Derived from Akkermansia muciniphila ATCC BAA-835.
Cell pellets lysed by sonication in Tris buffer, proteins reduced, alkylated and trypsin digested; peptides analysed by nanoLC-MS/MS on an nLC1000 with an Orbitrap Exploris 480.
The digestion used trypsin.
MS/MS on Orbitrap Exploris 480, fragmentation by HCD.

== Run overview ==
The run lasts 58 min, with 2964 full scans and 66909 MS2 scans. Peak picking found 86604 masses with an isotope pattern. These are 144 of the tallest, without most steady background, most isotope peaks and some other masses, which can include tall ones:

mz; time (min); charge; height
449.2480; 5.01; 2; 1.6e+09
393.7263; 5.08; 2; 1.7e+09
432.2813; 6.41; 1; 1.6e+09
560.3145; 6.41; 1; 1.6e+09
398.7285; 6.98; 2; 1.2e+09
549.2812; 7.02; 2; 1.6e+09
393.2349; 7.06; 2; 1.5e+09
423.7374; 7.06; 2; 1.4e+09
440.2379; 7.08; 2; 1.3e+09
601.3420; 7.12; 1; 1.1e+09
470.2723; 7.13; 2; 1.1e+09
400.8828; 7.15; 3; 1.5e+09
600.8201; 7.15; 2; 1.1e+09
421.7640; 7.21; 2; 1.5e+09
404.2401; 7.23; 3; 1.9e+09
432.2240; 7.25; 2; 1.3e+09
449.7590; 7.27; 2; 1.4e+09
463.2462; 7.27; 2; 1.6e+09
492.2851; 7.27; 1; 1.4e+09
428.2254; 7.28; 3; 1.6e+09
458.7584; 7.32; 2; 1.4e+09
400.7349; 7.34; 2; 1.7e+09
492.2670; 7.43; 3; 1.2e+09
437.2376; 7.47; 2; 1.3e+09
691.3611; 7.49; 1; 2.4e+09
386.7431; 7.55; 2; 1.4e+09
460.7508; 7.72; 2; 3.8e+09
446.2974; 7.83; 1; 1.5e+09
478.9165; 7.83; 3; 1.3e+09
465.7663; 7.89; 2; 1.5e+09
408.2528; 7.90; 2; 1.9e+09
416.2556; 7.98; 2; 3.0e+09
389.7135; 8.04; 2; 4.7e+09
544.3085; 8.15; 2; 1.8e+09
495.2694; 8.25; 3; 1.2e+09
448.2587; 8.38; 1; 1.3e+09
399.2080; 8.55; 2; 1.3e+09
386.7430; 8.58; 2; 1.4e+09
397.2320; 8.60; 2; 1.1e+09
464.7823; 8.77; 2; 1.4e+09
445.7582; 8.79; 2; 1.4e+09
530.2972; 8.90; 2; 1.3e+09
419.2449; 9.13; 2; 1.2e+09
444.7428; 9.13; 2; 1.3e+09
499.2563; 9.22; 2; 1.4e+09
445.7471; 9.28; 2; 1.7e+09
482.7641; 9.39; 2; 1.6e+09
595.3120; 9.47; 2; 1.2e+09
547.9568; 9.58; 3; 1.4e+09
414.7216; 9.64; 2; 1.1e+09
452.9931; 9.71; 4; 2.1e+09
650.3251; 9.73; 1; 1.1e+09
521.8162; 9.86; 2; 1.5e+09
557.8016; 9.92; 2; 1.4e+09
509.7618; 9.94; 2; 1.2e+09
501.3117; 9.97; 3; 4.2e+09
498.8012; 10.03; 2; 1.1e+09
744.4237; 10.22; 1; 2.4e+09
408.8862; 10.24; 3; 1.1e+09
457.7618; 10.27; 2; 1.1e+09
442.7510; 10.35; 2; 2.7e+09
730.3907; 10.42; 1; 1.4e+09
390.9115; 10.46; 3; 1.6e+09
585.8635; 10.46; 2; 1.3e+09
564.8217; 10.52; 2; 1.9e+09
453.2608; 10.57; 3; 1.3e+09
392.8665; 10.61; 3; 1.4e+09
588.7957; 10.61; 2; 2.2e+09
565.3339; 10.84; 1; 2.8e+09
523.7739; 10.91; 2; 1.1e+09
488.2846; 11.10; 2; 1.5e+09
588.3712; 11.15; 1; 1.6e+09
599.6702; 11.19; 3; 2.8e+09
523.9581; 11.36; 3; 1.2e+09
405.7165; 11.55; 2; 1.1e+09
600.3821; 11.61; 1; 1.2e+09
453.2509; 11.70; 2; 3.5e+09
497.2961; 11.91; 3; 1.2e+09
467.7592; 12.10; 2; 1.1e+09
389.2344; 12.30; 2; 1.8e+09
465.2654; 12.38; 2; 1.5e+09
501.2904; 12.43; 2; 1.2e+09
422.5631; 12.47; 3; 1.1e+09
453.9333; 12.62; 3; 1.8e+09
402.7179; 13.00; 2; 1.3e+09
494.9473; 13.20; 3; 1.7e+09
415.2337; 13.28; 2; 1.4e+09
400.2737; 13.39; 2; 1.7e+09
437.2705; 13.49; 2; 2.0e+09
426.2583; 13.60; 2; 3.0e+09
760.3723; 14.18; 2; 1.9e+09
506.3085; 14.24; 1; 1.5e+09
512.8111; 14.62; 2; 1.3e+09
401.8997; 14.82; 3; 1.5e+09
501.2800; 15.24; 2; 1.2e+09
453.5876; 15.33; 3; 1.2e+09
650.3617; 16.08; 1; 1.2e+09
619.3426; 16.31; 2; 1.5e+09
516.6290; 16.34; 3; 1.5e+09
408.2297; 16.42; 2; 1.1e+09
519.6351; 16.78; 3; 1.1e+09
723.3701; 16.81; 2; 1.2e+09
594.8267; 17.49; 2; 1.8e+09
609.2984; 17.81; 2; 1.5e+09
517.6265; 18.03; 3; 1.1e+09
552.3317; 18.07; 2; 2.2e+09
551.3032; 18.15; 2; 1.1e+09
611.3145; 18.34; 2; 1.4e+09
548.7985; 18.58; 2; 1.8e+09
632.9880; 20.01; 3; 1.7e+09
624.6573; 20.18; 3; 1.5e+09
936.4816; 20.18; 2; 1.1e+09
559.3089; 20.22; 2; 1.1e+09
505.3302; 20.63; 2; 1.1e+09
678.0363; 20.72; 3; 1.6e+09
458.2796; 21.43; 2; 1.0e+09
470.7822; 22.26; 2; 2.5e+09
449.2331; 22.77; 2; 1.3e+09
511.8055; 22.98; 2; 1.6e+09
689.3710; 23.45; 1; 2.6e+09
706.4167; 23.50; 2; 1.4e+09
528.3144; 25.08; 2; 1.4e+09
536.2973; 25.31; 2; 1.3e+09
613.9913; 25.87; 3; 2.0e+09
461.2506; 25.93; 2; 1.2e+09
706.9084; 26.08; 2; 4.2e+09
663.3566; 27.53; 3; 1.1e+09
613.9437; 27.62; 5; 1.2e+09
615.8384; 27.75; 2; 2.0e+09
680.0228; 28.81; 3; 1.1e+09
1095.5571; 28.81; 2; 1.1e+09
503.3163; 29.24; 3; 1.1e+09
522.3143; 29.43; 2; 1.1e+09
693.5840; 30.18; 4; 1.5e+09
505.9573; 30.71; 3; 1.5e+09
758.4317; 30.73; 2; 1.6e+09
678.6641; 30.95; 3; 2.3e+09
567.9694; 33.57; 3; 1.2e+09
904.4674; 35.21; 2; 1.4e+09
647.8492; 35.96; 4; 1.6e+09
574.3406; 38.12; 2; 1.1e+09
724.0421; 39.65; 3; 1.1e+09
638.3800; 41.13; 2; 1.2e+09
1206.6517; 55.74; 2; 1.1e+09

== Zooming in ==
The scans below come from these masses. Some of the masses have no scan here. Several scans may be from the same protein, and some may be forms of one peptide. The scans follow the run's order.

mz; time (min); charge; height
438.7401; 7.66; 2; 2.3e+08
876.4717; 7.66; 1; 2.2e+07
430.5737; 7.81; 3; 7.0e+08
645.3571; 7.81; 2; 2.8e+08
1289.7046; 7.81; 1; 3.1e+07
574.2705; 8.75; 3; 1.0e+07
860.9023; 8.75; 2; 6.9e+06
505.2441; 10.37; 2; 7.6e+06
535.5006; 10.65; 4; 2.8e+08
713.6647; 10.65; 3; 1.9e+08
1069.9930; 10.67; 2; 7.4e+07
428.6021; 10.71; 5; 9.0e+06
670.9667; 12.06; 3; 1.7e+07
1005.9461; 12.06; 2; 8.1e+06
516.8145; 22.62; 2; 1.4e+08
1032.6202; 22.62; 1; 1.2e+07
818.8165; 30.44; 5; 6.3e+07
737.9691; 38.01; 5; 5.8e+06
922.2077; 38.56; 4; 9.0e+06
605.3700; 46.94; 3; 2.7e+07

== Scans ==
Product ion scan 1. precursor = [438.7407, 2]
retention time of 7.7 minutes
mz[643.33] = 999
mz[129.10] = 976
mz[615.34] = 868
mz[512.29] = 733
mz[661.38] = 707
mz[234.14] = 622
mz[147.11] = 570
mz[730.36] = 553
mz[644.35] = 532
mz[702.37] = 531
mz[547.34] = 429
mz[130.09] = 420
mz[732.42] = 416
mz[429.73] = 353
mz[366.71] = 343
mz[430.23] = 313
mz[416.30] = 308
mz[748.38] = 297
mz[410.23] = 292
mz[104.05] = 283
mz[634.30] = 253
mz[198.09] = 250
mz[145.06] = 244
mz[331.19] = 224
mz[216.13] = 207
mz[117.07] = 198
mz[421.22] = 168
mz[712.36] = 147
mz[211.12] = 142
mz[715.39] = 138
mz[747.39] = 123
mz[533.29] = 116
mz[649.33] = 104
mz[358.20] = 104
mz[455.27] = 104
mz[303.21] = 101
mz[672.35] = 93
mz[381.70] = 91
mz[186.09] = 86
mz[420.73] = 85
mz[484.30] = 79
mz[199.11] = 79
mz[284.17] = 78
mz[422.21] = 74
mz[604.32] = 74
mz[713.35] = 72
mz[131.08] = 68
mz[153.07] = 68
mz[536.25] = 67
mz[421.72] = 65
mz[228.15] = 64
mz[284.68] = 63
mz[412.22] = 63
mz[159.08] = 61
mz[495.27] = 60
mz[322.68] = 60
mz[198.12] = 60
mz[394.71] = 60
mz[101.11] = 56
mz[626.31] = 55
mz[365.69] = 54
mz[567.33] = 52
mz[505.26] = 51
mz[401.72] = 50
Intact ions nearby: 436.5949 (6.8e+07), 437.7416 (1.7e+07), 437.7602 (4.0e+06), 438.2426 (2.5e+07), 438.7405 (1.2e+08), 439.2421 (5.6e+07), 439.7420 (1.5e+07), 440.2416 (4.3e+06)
Suggested sequence: ARINGMSK, 95%
Source protein: Tetratricopeptide TPR_2 repeat protein (Amuc_0544, B2UP12)
What each peak is:
  101.11 imm K
  104.05 imm M
  129.10 y1-H2O
  130.09 y1-NH3
  147.11 y1
  211.12 b2-NH3
  216.13 y2-H2O
  228.15 b2
  234.14 y2
  365.69 b7 2+
  394.71 y7-NH3 2+
  422.21 y4
  429.73 precursor-H2O 2+
  430.23 precursor-NH3 2+
  455.27 b4
  484.30 a5
  495.27 b5-NH3
  512.29 b5
  536.25 y5
  615.34 a6
  626.31 b6-NH3
  643.33 b6
  649.33 y6
  702.37 a7
  712.36 b7-H2O
  730.36 b7

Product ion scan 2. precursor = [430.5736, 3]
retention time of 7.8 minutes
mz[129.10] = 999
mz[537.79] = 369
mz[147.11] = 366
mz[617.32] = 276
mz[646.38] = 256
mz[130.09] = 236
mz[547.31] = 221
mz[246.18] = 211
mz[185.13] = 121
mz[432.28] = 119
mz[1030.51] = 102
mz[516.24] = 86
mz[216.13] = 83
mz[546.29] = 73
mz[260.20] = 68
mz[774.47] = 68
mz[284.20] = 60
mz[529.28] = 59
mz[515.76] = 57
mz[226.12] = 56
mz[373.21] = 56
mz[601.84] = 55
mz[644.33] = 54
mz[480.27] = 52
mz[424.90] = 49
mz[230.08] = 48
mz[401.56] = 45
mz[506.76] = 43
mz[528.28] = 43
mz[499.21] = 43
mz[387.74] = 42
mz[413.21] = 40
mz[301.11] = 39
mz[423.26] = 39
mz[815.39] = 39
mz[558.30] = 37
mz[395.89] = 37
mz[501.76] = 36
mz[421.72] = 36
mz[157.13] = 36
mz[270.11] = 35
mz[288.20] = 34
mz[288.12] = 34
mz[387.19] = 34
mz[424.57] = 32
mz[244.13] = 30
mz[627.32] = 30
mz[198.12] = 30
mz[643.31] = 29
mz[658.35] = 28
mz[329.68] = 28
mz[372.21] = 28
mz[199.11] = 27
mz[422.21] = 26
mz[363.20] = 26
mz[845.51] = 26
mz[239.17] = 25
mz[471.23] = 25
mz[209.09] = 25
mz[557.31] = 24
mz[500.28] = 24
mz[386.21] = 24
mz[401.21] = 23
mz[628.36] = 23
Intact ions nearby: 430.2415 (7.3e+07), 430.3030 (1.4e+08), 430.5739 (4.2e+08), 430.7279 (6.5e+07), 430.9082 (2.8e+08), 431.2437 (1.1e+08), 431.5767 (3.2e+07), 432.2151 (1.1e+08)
Suggested sequence: SKDNAKVDTAIK, 99%
Source protein: Tetratricopeptide TPR_2 repeat protein (Amuc_0544, B2UP12)
What each peak is:
  129.10 y1-H2O
  130.09 y1-NH3
  147.11 y1
  157.13 internal AI-CO
  185.13 internal AI
  198.12 b2-H2O
  199.11 b2-NH3
  216.13 b2
  230.08 internal DN
  244.13 internal KD
  260.20 y2
  270.11 internal DTA-H2O
  288.12 internal DTA
  301.11 internal DNA
  363.20 b7-H2O 2+
  372.21 b7 2+
  387.19 internal VDTA
  387.74 y7 2+
  401.56 y11 3+
  423.26 y8 2+
  424.57 precursor-H2O 3+
  424.90 precursor-NH3 3+
  432.28 y4
  471.23 b9-H2O 2+
  499.21 b5-NH3
  506.76 b10-H2O 2+
  515.76 b10 2+
  516.24 b5
  529.28 y10-NH3 2+
  537.79 y10 2+
  547.31 y5
  601.84 y11 2+
  627.32 b6-NH3
  628.36 y6-H2O
  644.33 b6
  646.38 y6
  774.47 y7
  845.51 y8
  1030.51 b10

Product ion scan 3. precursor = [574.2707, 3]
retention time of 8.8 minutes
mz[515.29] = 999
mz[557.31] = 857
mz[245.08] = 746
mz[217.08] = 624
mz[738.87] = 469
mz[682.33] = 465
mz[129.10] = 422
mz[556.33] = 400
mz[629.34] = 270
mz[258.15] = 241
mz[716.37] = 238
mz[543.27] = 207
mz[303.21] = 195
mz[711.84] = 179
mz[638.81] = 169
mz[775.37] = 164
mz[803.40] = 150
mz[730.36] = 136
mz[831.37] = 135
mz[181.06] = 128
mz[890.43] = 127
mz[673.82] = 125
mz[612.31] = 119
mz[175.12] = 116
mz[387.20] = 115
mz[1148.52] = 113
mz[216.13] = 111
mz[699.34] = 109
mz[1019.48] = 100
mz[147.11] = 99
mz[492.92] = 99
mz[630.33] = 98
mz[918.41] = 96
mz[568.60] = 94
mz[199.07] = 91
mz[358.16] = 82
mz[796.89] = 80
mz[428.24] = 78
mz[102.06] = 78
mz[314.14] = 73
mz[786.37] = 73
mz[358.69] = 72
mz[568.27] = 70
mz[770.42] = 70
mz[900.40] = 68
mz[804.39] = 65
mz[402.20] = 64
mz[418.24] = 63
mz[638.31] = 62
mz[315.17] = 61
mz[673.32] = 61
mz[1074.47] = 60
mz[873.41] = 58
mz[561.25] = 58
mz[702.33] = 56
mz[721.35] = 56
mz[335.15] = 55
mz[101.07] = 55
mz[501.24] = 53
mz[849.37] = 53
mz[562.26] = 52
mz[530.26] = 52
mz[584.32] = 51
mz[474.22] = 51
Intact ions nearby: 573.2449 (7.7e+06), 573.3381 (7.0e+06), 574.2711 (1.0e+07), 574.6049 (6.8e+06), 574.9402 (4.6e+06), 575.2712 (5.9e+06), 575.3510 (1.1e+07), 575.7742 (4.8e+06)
Suggested sequence: DELSKEESSSNPDRK, 99%
Source protein: Tetratricopeptide TPR_2 repeat protein (Amuc_0544, B2UP12)
What each peak is:
  102.06 imm E
  129.10 y1-H2O
  147.11 y1
  216.13 internal SK
  217.08 a2
  245.08 b2
  258.15 y4 2+
  303.21 y2
  315.17 y5 2+
  358.16 b3
  358.69 y6 2+
  402.20 y7 2+
  418.24 y3
  474.22 internal SKEE
  492.92 y13 3+
  501.24 y9-H2O 2+
  515.29 y4
  568.27 precursor-H2O 3+
  568.60 precursor-NH3 3+
  612.31 y5-NH3
  629.34 y5
  638.81 y11 2+
  673.32 y12-H2O 2+
  673.82 y12-NH3 2+
  682.33 y12 2+
  699.34 y6-NH3
  702.33 b6
  716.37 y6
  730.36 y13-NH3 2+
  738.87 y13 2+
  786.37 y7-NH3
  803.40 y7
  831.37 b7
  873.41 y8-NH3
  890.43 y8
  900.40 b8-H2O
  918.41 b8
  1019.48 y9
  1074.47 b10-H2O
  1148.52 y10

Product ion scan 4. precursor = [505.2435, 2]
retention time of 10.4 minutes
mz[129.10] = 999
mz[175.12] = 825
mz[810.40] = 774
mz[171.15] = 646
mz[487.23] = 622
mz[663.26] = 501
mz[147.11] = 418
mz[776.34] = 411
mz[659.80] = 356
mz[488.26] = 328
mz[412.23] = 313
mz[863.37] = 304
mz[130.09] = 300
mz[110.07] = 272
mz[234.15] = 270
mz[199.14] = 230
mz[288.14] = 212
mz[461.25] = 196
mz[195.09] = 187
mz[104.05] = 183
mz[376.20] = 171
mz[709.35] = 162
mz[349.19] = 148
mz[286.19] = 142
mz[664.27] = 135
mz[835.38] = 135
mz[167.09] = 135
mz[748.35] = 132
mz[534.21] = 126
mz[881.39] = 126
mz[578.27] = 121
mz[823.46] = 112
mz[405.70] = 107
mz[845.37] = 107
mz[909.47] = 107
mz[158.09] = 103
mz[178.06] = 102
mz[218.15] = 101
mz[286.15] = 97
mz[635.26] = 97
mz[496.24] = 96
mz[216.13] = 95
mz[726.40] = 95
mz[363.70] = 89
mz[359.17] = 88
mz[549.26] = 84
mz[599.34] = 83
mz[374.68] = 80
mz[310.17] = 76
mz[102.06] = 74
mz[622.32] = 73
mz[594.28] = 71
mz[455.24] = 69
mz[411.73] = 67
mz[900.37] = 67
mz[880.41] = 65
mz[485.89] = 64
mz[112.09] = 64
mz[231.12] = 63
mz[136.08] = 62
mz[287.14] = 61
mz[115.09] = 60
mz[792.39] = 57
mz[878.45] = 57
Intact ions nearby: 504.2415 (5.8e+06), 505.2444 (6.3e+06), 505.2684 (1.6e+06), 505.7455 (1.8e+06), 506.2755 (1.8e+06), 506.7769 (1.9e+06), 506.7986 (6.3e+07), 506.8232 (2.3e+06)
Suggested sequence: MMRDELSK, 99%
Source protein: Tetratricopeptide TPR_2 repeat protein (Amuc_0544, B2UP12)
What each peak is:
  102.06 imm E
  104.05 imm M
  112.09 imm R-NH3
  129.10 y1-H2O
  130.09 y1-NH3
  147.11 y1
  216.13 y2-H2O
  234.15 y2
  496.24 precursor-H2O 2+
  534.21 b4
  635.26 a5
  663.26 b5
  748.35 a6
  776.34 b6
  835.38 a7
  845.37 b7-H2O
  863.37 b7
  878.45 y7

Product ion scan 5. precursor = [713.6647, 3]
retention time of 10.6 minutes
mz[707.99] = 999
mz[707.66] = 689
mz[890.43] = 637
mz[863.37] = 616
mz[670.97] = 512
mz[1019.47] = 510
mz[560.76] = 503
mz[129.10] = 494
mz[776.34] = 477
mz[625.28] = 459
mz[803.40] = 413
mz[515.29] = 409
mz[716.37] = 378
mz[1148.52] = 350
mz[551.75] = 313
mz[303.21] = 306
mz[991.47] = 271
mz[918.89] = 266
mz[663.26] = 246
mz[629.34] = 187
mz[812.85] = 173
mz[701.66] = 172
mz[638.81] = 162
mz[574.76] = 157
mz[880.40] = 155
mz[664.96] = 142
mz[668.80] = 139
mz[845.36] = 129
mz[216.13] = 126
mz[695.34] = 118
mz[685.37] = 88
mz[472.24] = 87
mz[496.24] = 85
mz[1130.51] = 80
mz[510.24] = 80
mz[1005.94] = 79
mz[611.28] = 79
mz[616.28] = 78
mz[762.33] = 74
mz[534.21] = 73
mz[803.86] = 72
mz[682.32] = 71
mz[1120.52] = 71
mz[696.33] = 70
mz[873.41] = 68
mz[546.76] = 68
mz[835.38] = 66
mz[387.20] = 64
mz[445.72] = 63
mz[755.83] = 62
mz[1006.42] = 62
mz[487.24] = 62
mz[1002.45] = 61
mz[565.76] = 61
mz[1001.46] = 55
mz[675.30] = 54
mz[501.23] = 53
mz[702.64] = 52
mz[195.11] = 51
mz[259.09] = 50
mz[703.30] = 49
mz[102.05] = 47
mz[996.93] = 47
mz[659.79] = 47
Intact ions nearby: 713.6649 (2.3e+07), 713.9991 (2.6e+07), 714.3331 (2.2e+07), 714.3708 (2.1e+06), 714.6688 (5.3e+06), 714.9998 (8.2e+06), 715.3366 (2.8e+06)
Against scan 3, the neutral mass is about 418.18 Da heavier. Shared peaks include that scan's y5, y6, y7, y8, y9, y10, y11 2+ and y12 2+. Moved by the same mass: that scan's b2 to 663.26 (b5 here), b3 to 776.34 (b6 here), b6 to 1120.52 (b9 here).
Suggested sequence: MMRDELSKEESSSNPDRK, 99%
Source protein: Tetratricopeptide TPR_2 repeat protein (Amuc_0544, B2UP12)
What each peak is:
  102.05 imm E
  129.10 y1-H2O
  216.13 internal SK
  259.09 internal EE
  303.21 y2
  445.72 y8 2+
  487.24 b8-H2O 2+
  496.24 b8 2+
  501.23 y9-H2O 2+
  510.24 y9 2+
  515.29 y4
  534.21 b4
  551.75 b9-H2O 2+
  560.76 b9 2+
  565.76 y10-H2O 2+
  574.76 y10 2+
  625.28 b10 2+
  629.34 y5
  638.81 y11 2+
  659.79 b11-H2O 2+
  663.26 b5
  668.80 b11 2+
  682.32 y12 2+
  703.30 b12-H2O 2+
  707.66 precursor-H2O 3+
  707.99 precursor-NH3 3+
  716.37 y6
  755.83 b13 2+
  776.34 b6
  803.40 y7
  812.85 b14 2+
  835.38 a7
  845.36 b7-H2O
  863.37 b7
  873.41 y8-NH3
  890.43 y8
  918.89 b16 2+
  991.47 b8
  996.93 b17 2+
  1001.46 y9-H2O
  1002.45 y9-NH3
  1019.47 y9
  1120.52 b9
  1130.51 y10-H2O
  1148.52 y10

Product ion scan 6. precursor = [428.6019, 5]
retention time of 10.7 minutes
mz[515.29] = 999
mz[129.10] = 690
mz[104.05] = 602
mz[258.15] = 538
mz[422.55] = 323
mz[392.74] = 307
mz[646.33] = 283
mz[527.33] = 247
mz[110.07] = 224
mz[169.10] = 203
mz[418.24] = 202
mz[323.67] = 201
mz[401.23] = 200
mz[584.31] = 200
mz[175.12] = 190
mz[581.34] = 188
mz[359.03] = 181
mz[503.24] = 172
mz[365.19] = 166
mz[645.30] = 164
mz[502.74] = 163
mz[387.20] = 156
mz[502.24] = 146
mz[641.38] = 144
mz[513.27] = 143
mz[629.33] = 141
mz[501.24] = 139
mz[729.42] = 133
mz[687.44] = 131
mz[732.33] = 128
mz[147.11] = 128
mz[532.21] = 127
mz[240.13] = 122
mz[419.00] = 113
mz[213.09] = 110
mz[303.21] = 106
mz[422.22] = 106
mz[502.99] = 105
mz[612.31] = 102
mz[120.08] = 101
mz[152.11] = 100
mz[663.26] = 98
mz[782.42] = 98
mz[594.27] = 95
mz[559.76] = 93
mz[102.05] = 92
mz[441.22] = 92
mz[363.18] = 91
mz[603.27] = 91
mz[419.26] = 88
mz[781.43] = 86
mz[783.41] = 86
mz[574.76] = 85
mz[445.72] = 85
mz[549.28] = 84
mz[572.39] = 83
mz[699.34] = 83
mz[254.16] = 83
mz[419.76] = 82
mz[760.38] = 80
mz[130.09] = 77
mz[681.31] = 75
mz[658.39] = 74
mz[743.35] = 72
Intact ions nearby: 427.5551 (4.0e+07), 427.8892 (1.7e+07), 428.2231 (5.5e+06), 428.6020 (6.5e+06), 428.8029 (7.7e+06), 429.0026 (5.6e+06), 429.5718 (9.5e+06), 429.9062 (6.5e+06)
Same neutral mass as scan 5, in a different charge state and at about the same time. Shared peaks include scan 5's b5, y2, y4, y5, y8 2+ and y10 2+.
Suggested sequence: MMRDELSKEESSSNPDRK, 90%
Source protein: Tetratricopeptide TPR_2 repeat protein (Amuc_0544, B2UP12)
What each peak is:
  102.05 imm E
  104.05 imm M
  129.10 y1-H2O
  130.09 y1-NH3
  147.11 y1
  152.11 y2 2+
  258.15 y4 2+
  303.21 y2
  418.24 y3
  445.72 y8 2+
  501.24 y9-H2O 2+
  515.29 y4
  532.21 internal MRDE
  574.76 y10 2+
  612.31 y5-NH3
  629.33 y5
  663.26 b5
  699.34 y6-NH3
Probably mixed in: RLSAVNPDKMR/3 at m/z 429.57, with y1 175.12, b5 527.33, y4 549.28, y5 646.33, y6 760.38

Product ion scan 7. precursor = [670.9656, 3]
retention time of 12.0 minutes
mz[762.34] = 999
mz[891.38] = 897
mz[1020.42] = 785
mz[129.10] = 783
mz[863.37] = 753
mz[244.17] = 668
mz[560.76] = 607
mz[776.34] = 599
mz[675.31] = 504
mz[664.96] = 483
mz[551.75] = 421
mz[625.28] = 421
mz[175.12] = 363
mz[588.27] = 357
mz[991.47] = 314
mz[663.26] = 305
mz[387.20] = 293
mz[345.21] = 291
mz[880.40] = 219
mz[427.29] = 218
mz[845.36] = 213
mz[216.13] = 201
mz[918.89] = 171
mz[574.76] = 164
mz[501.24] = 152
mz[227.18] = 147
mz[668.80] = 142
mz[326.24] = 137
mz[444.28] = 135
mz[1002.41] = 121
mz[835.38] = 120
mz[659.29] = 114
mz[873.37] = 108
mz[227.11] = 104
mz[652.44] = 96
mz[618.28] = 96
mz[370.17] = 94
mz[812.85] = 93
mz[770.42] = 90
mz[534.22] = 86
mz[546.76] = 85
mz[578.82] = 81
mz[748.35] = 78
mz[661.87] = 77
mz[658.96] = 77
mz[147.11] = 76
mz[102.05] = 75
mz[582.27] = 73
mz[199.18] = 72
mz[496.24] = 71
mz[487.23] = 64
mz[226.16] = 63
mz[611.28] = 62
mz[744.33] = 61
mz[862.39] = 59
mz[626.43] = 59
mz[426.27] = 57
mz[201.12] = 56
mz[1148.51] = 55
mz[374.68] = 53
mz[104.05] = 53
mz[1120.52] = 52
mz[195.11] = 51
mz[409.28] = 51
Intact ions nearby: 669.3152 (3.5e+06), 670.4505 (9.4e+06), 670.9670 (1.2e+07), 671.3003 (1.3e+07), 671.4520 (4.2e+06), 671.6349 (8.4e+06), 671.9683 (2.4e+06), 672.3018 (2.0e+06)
Relative to scan 5, the neutral mass is about 128.10 Da lighter. The peaks in common include scan 5's b8, b8 2+, b9, b9 2+, b10 2+, b11 2+, b14 2+ and b16 2+. Moved by the same mass: scan 5's y2 to 175.12 (y1 here), y4 to 387.20 (y3 here), y5 to 501.24 (y4 here), y6 to 588.27 (y5 here), y7 to 675.31 (y6 here).
Suggested sequence: MMRDELSKEESSSNPDR, 99%
Source protein: Tetratricopeptide TPR_2 repeat protein (Amuc_0544, B2UP12)
What each peak is:
  102.05 imm E
  104.05 imm M
  175.12 y1
  201.12 internal LS
  216.13 internal SK
  370.17 y3-NH3
  387.20 y3
  487.23 b8-H2O 2+
  496.24 b8 2+
  501.24 y4
  534.22 b4
  551.75 b9-H2O 2+
  560.76 b9 2+
  574.76 y10 2+
  588.27 y5
  618.28 y11 2+
  625.28 b10 2+
  663.26 b5
  664.96 precursor-H2O 3+
  668.80 b11 2+
  675.31 y6
  744.33 y7-H2O
  748.35 a6
  762.34 y7
  776.34 b6
  812.85 b14 2+
  835.38 a7
  845.36 b7-H2O
  863.37 b7
  873.37 y8-H2O
  891.38 y8
  918.89 b16 2+
  991.47 b8
  1002.41 y9-H2O
  1020.42 y9
  1120.52 b9
  1148.51 y10

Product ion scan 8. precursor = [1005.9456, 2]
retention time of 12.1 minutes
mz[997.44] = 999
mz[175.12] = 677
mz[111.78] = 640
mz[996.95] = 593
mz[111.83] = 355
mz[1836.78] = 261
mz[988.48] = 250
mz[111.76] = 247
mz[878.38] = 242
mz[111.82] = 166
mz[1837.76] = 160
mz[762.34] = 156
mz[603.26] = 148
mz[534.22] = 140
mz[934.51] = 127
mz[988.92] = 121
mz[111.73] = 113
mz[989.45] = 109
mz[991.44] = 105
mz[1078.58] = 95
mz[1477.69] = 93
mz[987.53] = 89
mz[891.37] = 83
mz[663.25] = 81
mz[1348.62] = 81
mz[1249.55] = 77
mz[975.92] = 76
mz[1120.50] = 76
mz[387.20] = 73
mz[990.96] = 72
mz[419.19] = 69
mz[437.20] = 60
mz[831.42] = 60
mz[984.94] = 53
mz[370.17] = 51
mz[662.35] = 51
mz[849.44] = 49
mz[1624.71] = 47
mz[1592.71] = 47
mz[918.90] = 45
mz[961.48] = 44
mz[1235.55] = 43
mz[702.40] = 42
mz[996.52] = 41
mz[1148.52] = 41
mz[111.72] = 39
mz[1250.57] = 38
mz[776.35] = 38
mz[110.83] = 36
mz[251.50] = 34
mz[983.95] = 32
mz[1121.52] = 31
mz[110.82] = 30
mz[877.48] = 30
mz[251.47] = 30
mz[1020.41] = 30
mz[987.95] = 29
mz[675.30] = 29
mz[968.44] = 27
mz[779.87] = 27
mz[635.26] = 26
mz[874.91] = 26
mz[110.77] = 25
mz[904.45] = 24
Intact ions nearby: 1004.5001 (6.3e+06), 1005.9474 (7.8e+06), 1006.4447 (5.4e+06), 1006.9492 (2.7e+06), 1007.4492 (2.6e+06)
The same neutral mass as scan 7, in a different charge state and at about the same time. Shared peaks include that scan's b16 2+, y1, y3, y6, y7, y8, y9 and y10.
Suggested sequence: MMRDELSKEESSSNPDR, 99%
Source protein: Tetratricopeptide TPR_2 repeat protein (Amuc_0544, B2UP12)
What each peak is:
  175.12 y1
  370.17 y3-NH3
  387.20 y3
  419.19 b3
  534.22 b4
  635.26 a5
  663.25 b5
  675.30 y6
  762.34 y7
  776.35 b6
  874.91 y15 2+
  891.37 y8
  918.90 b16 2+
  996.95 precursor-H2O 2+
  997.44 precursor-NH3 2+
  1020.41 y9
  1120.50 b9
  1148.52 y10
  1235.55 y11
  1249.55 b10
  1348.62 y12
  1477.69 y13
  1592.71 y14
  1624.71 b14
  1836.78 b16

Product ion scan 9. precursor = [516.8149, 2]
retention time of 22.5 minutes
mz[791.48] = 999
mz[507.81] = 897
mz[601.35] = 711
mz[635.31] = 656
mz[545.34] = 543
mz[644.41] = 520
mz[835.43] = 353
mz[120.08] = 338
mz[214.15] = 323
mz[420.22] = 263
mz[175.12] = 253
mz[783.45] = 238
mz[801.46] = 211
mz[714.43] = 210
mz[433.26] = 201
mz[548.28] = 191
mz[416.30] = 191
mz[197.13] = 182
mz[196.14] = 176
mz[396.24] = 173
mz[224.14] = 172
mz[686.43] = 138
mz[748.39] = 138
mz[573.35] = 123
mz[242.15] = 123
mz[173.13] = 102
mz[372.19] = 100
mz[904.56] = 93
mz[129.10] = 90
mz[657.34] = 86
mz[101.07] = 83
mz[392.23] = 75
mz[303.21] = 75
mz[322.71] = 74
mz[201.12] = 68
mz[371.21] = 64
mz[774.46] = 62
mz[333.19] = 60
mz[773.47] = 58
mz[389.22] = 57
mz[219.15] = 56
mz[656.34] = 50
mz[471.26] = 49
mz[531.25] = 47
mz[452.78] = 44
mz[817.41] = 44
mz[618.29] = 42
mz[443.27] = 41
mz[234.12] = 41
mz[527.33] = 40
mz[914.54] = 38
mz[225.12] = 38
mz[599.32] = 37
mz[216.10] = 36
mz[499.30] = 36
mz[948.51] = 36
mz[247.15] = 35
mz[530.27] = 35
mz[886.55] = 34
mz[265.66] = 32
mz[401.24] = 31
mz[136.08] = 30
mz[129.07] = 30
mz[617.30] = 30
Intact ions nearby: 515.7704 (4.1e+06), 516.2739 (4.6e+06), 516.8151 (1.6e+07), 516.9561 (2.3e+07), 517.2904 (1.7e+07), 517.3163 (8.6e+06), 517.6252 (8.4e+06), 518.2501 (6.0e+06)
Suggested sequence: QLFVELKR, 99%
Source protein: Tetratricopeptide TPR_2 repeat protein (Amuc_0544, B2UP12)
What each peak is:
  101.07 a1
  120.08 imm F
  175.12 y1
  214.15 a2
  219.15 internal FV-CO
  224.14 b2-H2O
  225.12 b2-NH3
  242.15 b2
  247.15 internal FV
  303.21 y2
  322.71 y5 2+
  371.21 b3-H2O
  372.19 b3-NH3
  389.22 b3
  396.24 y6 2+
  416.30 y3
  452.78 y7 2+
  471.26 b4-NH3
  507.81 precursor-H2O 2+
  527.33 y4-H2O
  545.34 y4
  599.32 b5-H2O
  644.41 y5
  773.47 y6-H2O
  791.48 y6
  886.55 y7-H2O
  904.56 y7
Probably mixed in: RIYPAISLSQSGTR/3 at m/z 516.96, with y3 333.19, y4 420.22, b3 433.26, y5 548.28, b5 601.35, y6 635.31, b6 714.43, y7 748.39, b7 801.46, y8 835.43, b8 914.54, y9 948.51

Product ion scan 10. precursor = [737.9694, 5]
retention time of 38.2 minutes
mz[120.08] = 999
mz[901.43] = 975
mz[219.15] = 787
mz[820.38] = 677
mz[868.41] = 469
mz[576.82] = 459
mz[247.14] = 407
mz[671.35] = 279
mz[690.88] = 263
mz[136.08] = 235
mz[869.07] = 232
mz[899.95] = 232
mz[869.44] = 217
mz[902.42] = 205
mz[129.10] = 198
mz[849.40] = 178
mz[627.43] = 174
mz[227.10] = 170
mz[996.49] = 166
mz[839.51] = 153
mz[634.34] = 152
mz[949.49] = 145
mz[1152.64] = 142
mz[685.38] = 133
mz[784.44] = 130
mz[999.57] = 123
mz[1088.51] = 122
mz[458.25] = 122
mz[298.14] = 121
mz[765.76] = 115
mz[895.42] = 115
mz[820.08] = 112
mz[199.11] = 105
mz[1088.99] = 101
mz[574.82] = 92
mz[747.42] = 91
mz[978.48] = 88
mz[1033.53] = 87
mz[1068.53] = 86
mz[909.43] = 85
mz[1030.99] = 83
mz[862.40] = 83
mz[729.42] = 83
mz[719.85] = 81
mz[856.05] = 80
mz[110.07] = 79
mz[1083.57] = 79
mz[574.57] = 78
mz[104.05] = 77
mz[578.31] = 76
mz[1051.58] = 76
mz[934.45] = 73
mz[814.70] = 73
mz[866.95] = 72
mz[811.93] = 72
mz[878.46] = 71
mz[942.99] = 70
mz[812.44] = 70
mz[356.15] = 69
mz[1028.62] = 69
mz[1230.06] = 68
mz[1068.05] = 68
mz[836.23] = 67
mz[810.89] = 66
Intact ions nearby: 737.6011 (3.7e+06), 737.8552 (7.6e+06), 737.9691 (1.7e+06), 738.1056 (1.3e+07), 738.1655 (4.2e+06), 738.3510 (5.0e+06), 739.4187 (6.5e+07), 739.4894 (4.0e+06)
Suggested sequence: LGMHLAGTSQPEESISYFDEILDPSEPDPVRKK, 90%
Source protein: Tetratricopeptide TPR_2 repeat protein (Amuc_0544, B2UP12)
What each peak is:
  104.05 imm M
  110.07 imm H
  120.08 imm F
  129.10 y1-H2O
  136.08 imm Y
  199.11 internal PE-CO
  227.10 internal PE
  356.15 internal PEE
  576.82 y10 2+
  627.43 y5
  634.34 y11 2+
  690.88 y12 2+
  719.85 b14 2+
  747.42 y13 2+
  810.89 b16-H2O 2+
  811.93 y14 2+
  839.51 y7
  869.44 y15 2+
  901.43 b17 2+
  942.99 y16 2+
  978.48 b10-H2O
  996.49 b10
  1068.05 y18 2+
  1152.64 y10

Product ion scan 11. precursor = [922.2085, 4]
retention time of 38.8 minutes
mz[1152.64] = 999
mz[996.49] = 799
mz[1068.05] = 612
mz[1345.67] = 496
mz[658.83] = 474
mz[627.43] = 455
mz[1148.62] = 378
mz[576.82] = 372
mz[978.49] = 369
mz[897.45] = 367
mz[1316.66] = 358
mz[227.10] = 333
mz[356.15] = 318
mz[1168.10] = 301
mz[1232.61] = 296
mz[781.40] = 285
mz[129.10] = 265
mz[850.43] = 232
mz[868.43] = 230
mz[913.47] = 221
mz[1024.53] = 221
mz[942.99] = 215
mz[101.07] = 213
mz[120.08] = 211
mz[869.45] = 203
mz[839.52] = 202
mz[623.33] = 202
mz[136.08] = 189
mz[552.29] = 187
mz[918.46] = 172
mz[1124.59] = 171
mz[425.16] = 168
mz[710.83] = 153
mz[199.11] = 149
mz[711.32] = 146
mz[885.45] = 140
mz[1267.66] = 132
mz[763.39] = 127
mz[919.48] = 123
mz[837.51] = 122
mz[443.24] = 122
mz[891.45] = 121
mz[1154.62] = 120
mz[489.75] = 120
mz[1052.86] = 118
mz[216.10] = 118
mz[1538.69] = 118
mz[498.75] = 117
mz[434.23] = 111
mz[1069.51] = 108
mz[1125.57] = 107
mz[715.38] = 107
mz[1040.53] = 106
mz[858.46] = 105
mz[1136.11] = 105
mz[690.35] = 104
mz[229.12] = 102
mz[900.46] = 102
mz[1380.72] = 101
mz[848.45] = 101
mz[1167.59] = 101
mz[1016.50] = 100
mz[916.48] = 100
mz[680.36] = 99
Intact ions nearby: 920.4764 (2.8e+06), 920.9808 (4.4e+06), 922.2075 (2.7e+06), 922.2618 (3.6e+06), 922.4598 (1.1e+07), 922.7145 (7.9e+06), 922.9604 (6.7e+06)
The same neutral mass as scan 10, in a different charge state. Shared peaks include that scan's b10, y5, y7, y10, y10 2+, y15 2+, y16 2+ and y18 2+.
Suggested sequence: LGMHLAGTSQPEESISYFDEILDPSEPDPVRKK, 99%
Source protein: Tetratricopeptide TPR_2 repeat protein (Amuc_0544, B2UP12)
What each peak is:
  101.07 imm Q
  120.08 imm F
  129.10 y1-H2O
  136.08 imm Y
  199.11 internal PE-CO
  216.10 internal SQ
  227.10 internal PE
  229.12 internal LD
  356.15 internal PEE
  489.75 b10-H2O 2+
  498.75 b10 2+
  552.29 b5
  576.82 y10 2+
  623.33 b6
  627.43 y5
  680.36 b7
  710.83 b14-H2O 2+
  711.32 b14-NH3 2+
  763.39 b8-H2O
  781.40 b8
  839.52 y7
  850.43 b9-H2O
  868.43 b9
  869.45 y15 2+
  897.45 y23 3+
  942.99 y16 2+
  978.49 b10-H2O
  996.49 b10
  1024.53 y17 2+
  1068.05 y18 2+
  1124.59 y19 2+
  1152.64 y10
  1168.10 y20 2+
  1232.61 y21 2+
  1267.66 y11
  1345.67 y23 2+

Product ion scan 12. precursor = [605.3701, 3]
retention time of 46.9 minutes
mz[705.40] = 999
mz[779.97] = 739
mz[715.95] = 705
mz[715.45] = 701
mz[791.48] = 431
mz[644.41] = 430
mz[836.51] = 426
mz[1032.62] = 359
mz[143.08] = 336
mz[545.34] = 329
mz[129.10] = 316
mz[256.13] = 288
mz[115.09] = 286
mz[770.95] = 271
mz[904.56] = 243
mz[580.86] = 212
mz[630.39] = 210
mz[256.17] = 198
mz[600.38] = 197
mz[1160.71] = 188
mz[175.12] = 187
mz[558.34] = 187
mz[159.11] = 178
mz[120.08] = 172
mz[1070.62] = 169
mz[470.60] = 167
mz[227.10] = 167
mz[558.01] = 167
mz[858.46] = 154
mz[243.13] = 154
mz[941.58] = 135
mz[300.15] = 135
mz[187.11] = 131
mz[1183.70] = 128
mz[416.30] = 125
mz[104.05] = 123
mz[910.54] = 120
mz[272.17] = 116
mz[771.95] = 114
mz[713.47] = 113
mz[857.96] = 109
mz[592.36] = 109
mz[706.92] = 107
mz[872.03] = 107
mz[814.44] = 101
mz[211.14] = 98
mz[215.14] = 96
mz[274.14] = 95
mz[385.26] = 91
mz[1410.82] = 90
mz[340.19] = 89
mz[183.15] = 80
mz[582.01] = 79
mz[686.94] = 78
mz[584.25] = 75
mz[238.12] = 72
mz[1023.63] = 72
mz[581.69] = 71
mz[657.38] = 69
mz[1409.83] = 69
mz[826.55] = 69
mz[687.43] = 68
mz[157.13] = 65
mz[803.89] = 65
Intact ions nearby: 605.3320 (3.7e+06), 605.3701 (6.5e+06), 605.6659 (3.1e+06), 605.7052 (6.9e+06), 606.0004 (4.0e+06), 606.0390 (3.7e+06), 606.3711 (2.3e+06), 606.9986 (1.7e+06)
Relative to scan 9, this peptide measures about 781.47 Da heavier. Recurring here: scan 9's y1, y3, y4, y5, y6 and y7. Moved by the same mass: scan 9's b2 to 1023.63 (b10 here).
Suggested sequence: AALEGLVKQLFVELKR, 99%
Source protein: Tetratricopeptide TPR_2 repeat protein (Amuc_0544, B2UP12)
What each peak is:
  115.09 a2
  120.08 imm F
  143.08 b2
  175.12 y1
  215.14 internal LE-CO
  243.13 internal LE
  256.17 b3
  300.15 internal LEG
  416.30 y3
  545.34 y4
  558.01 y14 3+
  558.34 y14 3+ isotope
  580.86 y9 2+
  581.69 y15 3+
  630.39 y10 2+
  644.41 y5
  686.94 y11 2+
  715.45 y12 2+
  715.95 y12 2+ isotope
  779.97 y13 2+
  791.48 y6
  836.51 y14 2+
  872.03 y15 2+
  904.56 y7
  910.54 b9
  1023.63 b10
  1032.62 y8
  1160.71 y9
Probably mixed in: VSSMPELEDLLSKLPR/3 at m/z 605.33, with b2 187.11, y2 272.17, b3 274.14, y3 385.26, y5 600.38, y6 713.47, y7 826.55, y8 941.58, y9 1070.62, y10 1183.70

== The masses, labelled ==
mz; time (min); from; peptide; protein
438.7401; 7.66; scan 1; ARINGMSK; Tetratricopeptide TPR_2 repeat protein (B2UP12)
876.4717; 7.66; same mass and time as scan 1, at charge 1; ARINGMSK; Tetratricopeptide TPR_2 repeat protein (B2UP12)
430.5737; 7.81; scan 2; SKDNAKVDTAIK; Tetratricopeptide TPR_2 repeat protein (B2UP12)
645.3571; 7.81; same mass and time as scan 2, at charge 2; SKDNAKVDTAIK; Tetratricopeptide TPR_2 repeat protein (B2UP12)
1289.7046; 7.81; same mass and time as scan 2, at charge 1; SKDNAKVDTAIK; Tetratricopeptide TPR_2 repeat protein (B2UP12)
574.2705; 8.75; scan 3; DELSKEESSSNPDRK; Tetratricopeptide TPR_2 repeat protein (B2UP12)
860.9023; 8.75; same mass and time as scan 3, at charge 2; DELSKEESSSNPDRK; Tetratricopeptide TPR_2 repeat protein (B2UP12)
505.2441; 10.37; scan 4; MMRDELSK; Tetratricopeptide TPR_2 repeat protein (B2UP12)
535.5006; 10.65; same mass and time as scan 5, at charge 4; MMRDELSKEESSSNPDRK; Tetratricopeptide TPR_2 repeat protein (B2UP12)
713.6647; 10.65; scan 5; MMRDELSKEESSSNPDRK; Tetratricopeptide TPR_2 repeat protein (B2UP12)
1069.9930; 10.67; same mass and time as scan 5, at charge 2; MMRDELSKEESSSNPDRK; Tetratricopeptide TPR_2 repeat protein (B2UP12)
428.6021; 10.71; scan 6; MMRDELSKEESSSNPDRK; Tetratricopeptide TPR_2 repeat protein (B2UP12)
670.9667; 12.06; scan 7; MMRDELSKEESSSNPDR; Tetratricopeptide TPR_2 repeat protein (B2UP12)
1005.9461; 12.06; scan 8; MMRDELSKEESSSNPDR; Tetratricopeptide TPR_2 repeat protein (B2UP12)
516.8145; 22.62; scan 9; QLFVELKR; Tetratricopeptide TPR_2 repeat protein (B2UP12)
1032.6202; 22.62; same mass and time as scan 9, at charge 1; QLFVELKR; Tetratricopeptide TPR_2 repeat protein (B2UP12)
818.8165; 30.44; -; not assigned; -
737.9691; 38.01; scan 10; LGMHLAGTSQPEESISYFDEILDPSEPDPVRKK; Tetratricopeptide TPR_2 repeat protein (B2UP12)
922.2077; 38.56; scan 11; LGMHLAGTSQPEESISYFDEILDPSEPDPVRKK; Tetratricopeptide TPR_2 repeat protein (B2UP12)
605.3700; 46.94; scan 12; AALEGLVKQLFVELKR; Tetratricopeptide TPR_2 repeat protein (B2UP12)

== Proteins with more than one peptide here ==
- Scans 1, 2, 3, 4, 5, 6, 7, 8, 9, 10, 11 and 12: 9 peptides of Tetratricopeptide TPR_2 repeat protein (Amuc_0544, B2UP12). These scans cover residues 789-804, 819-859 and 875-904 of its 1077 residues.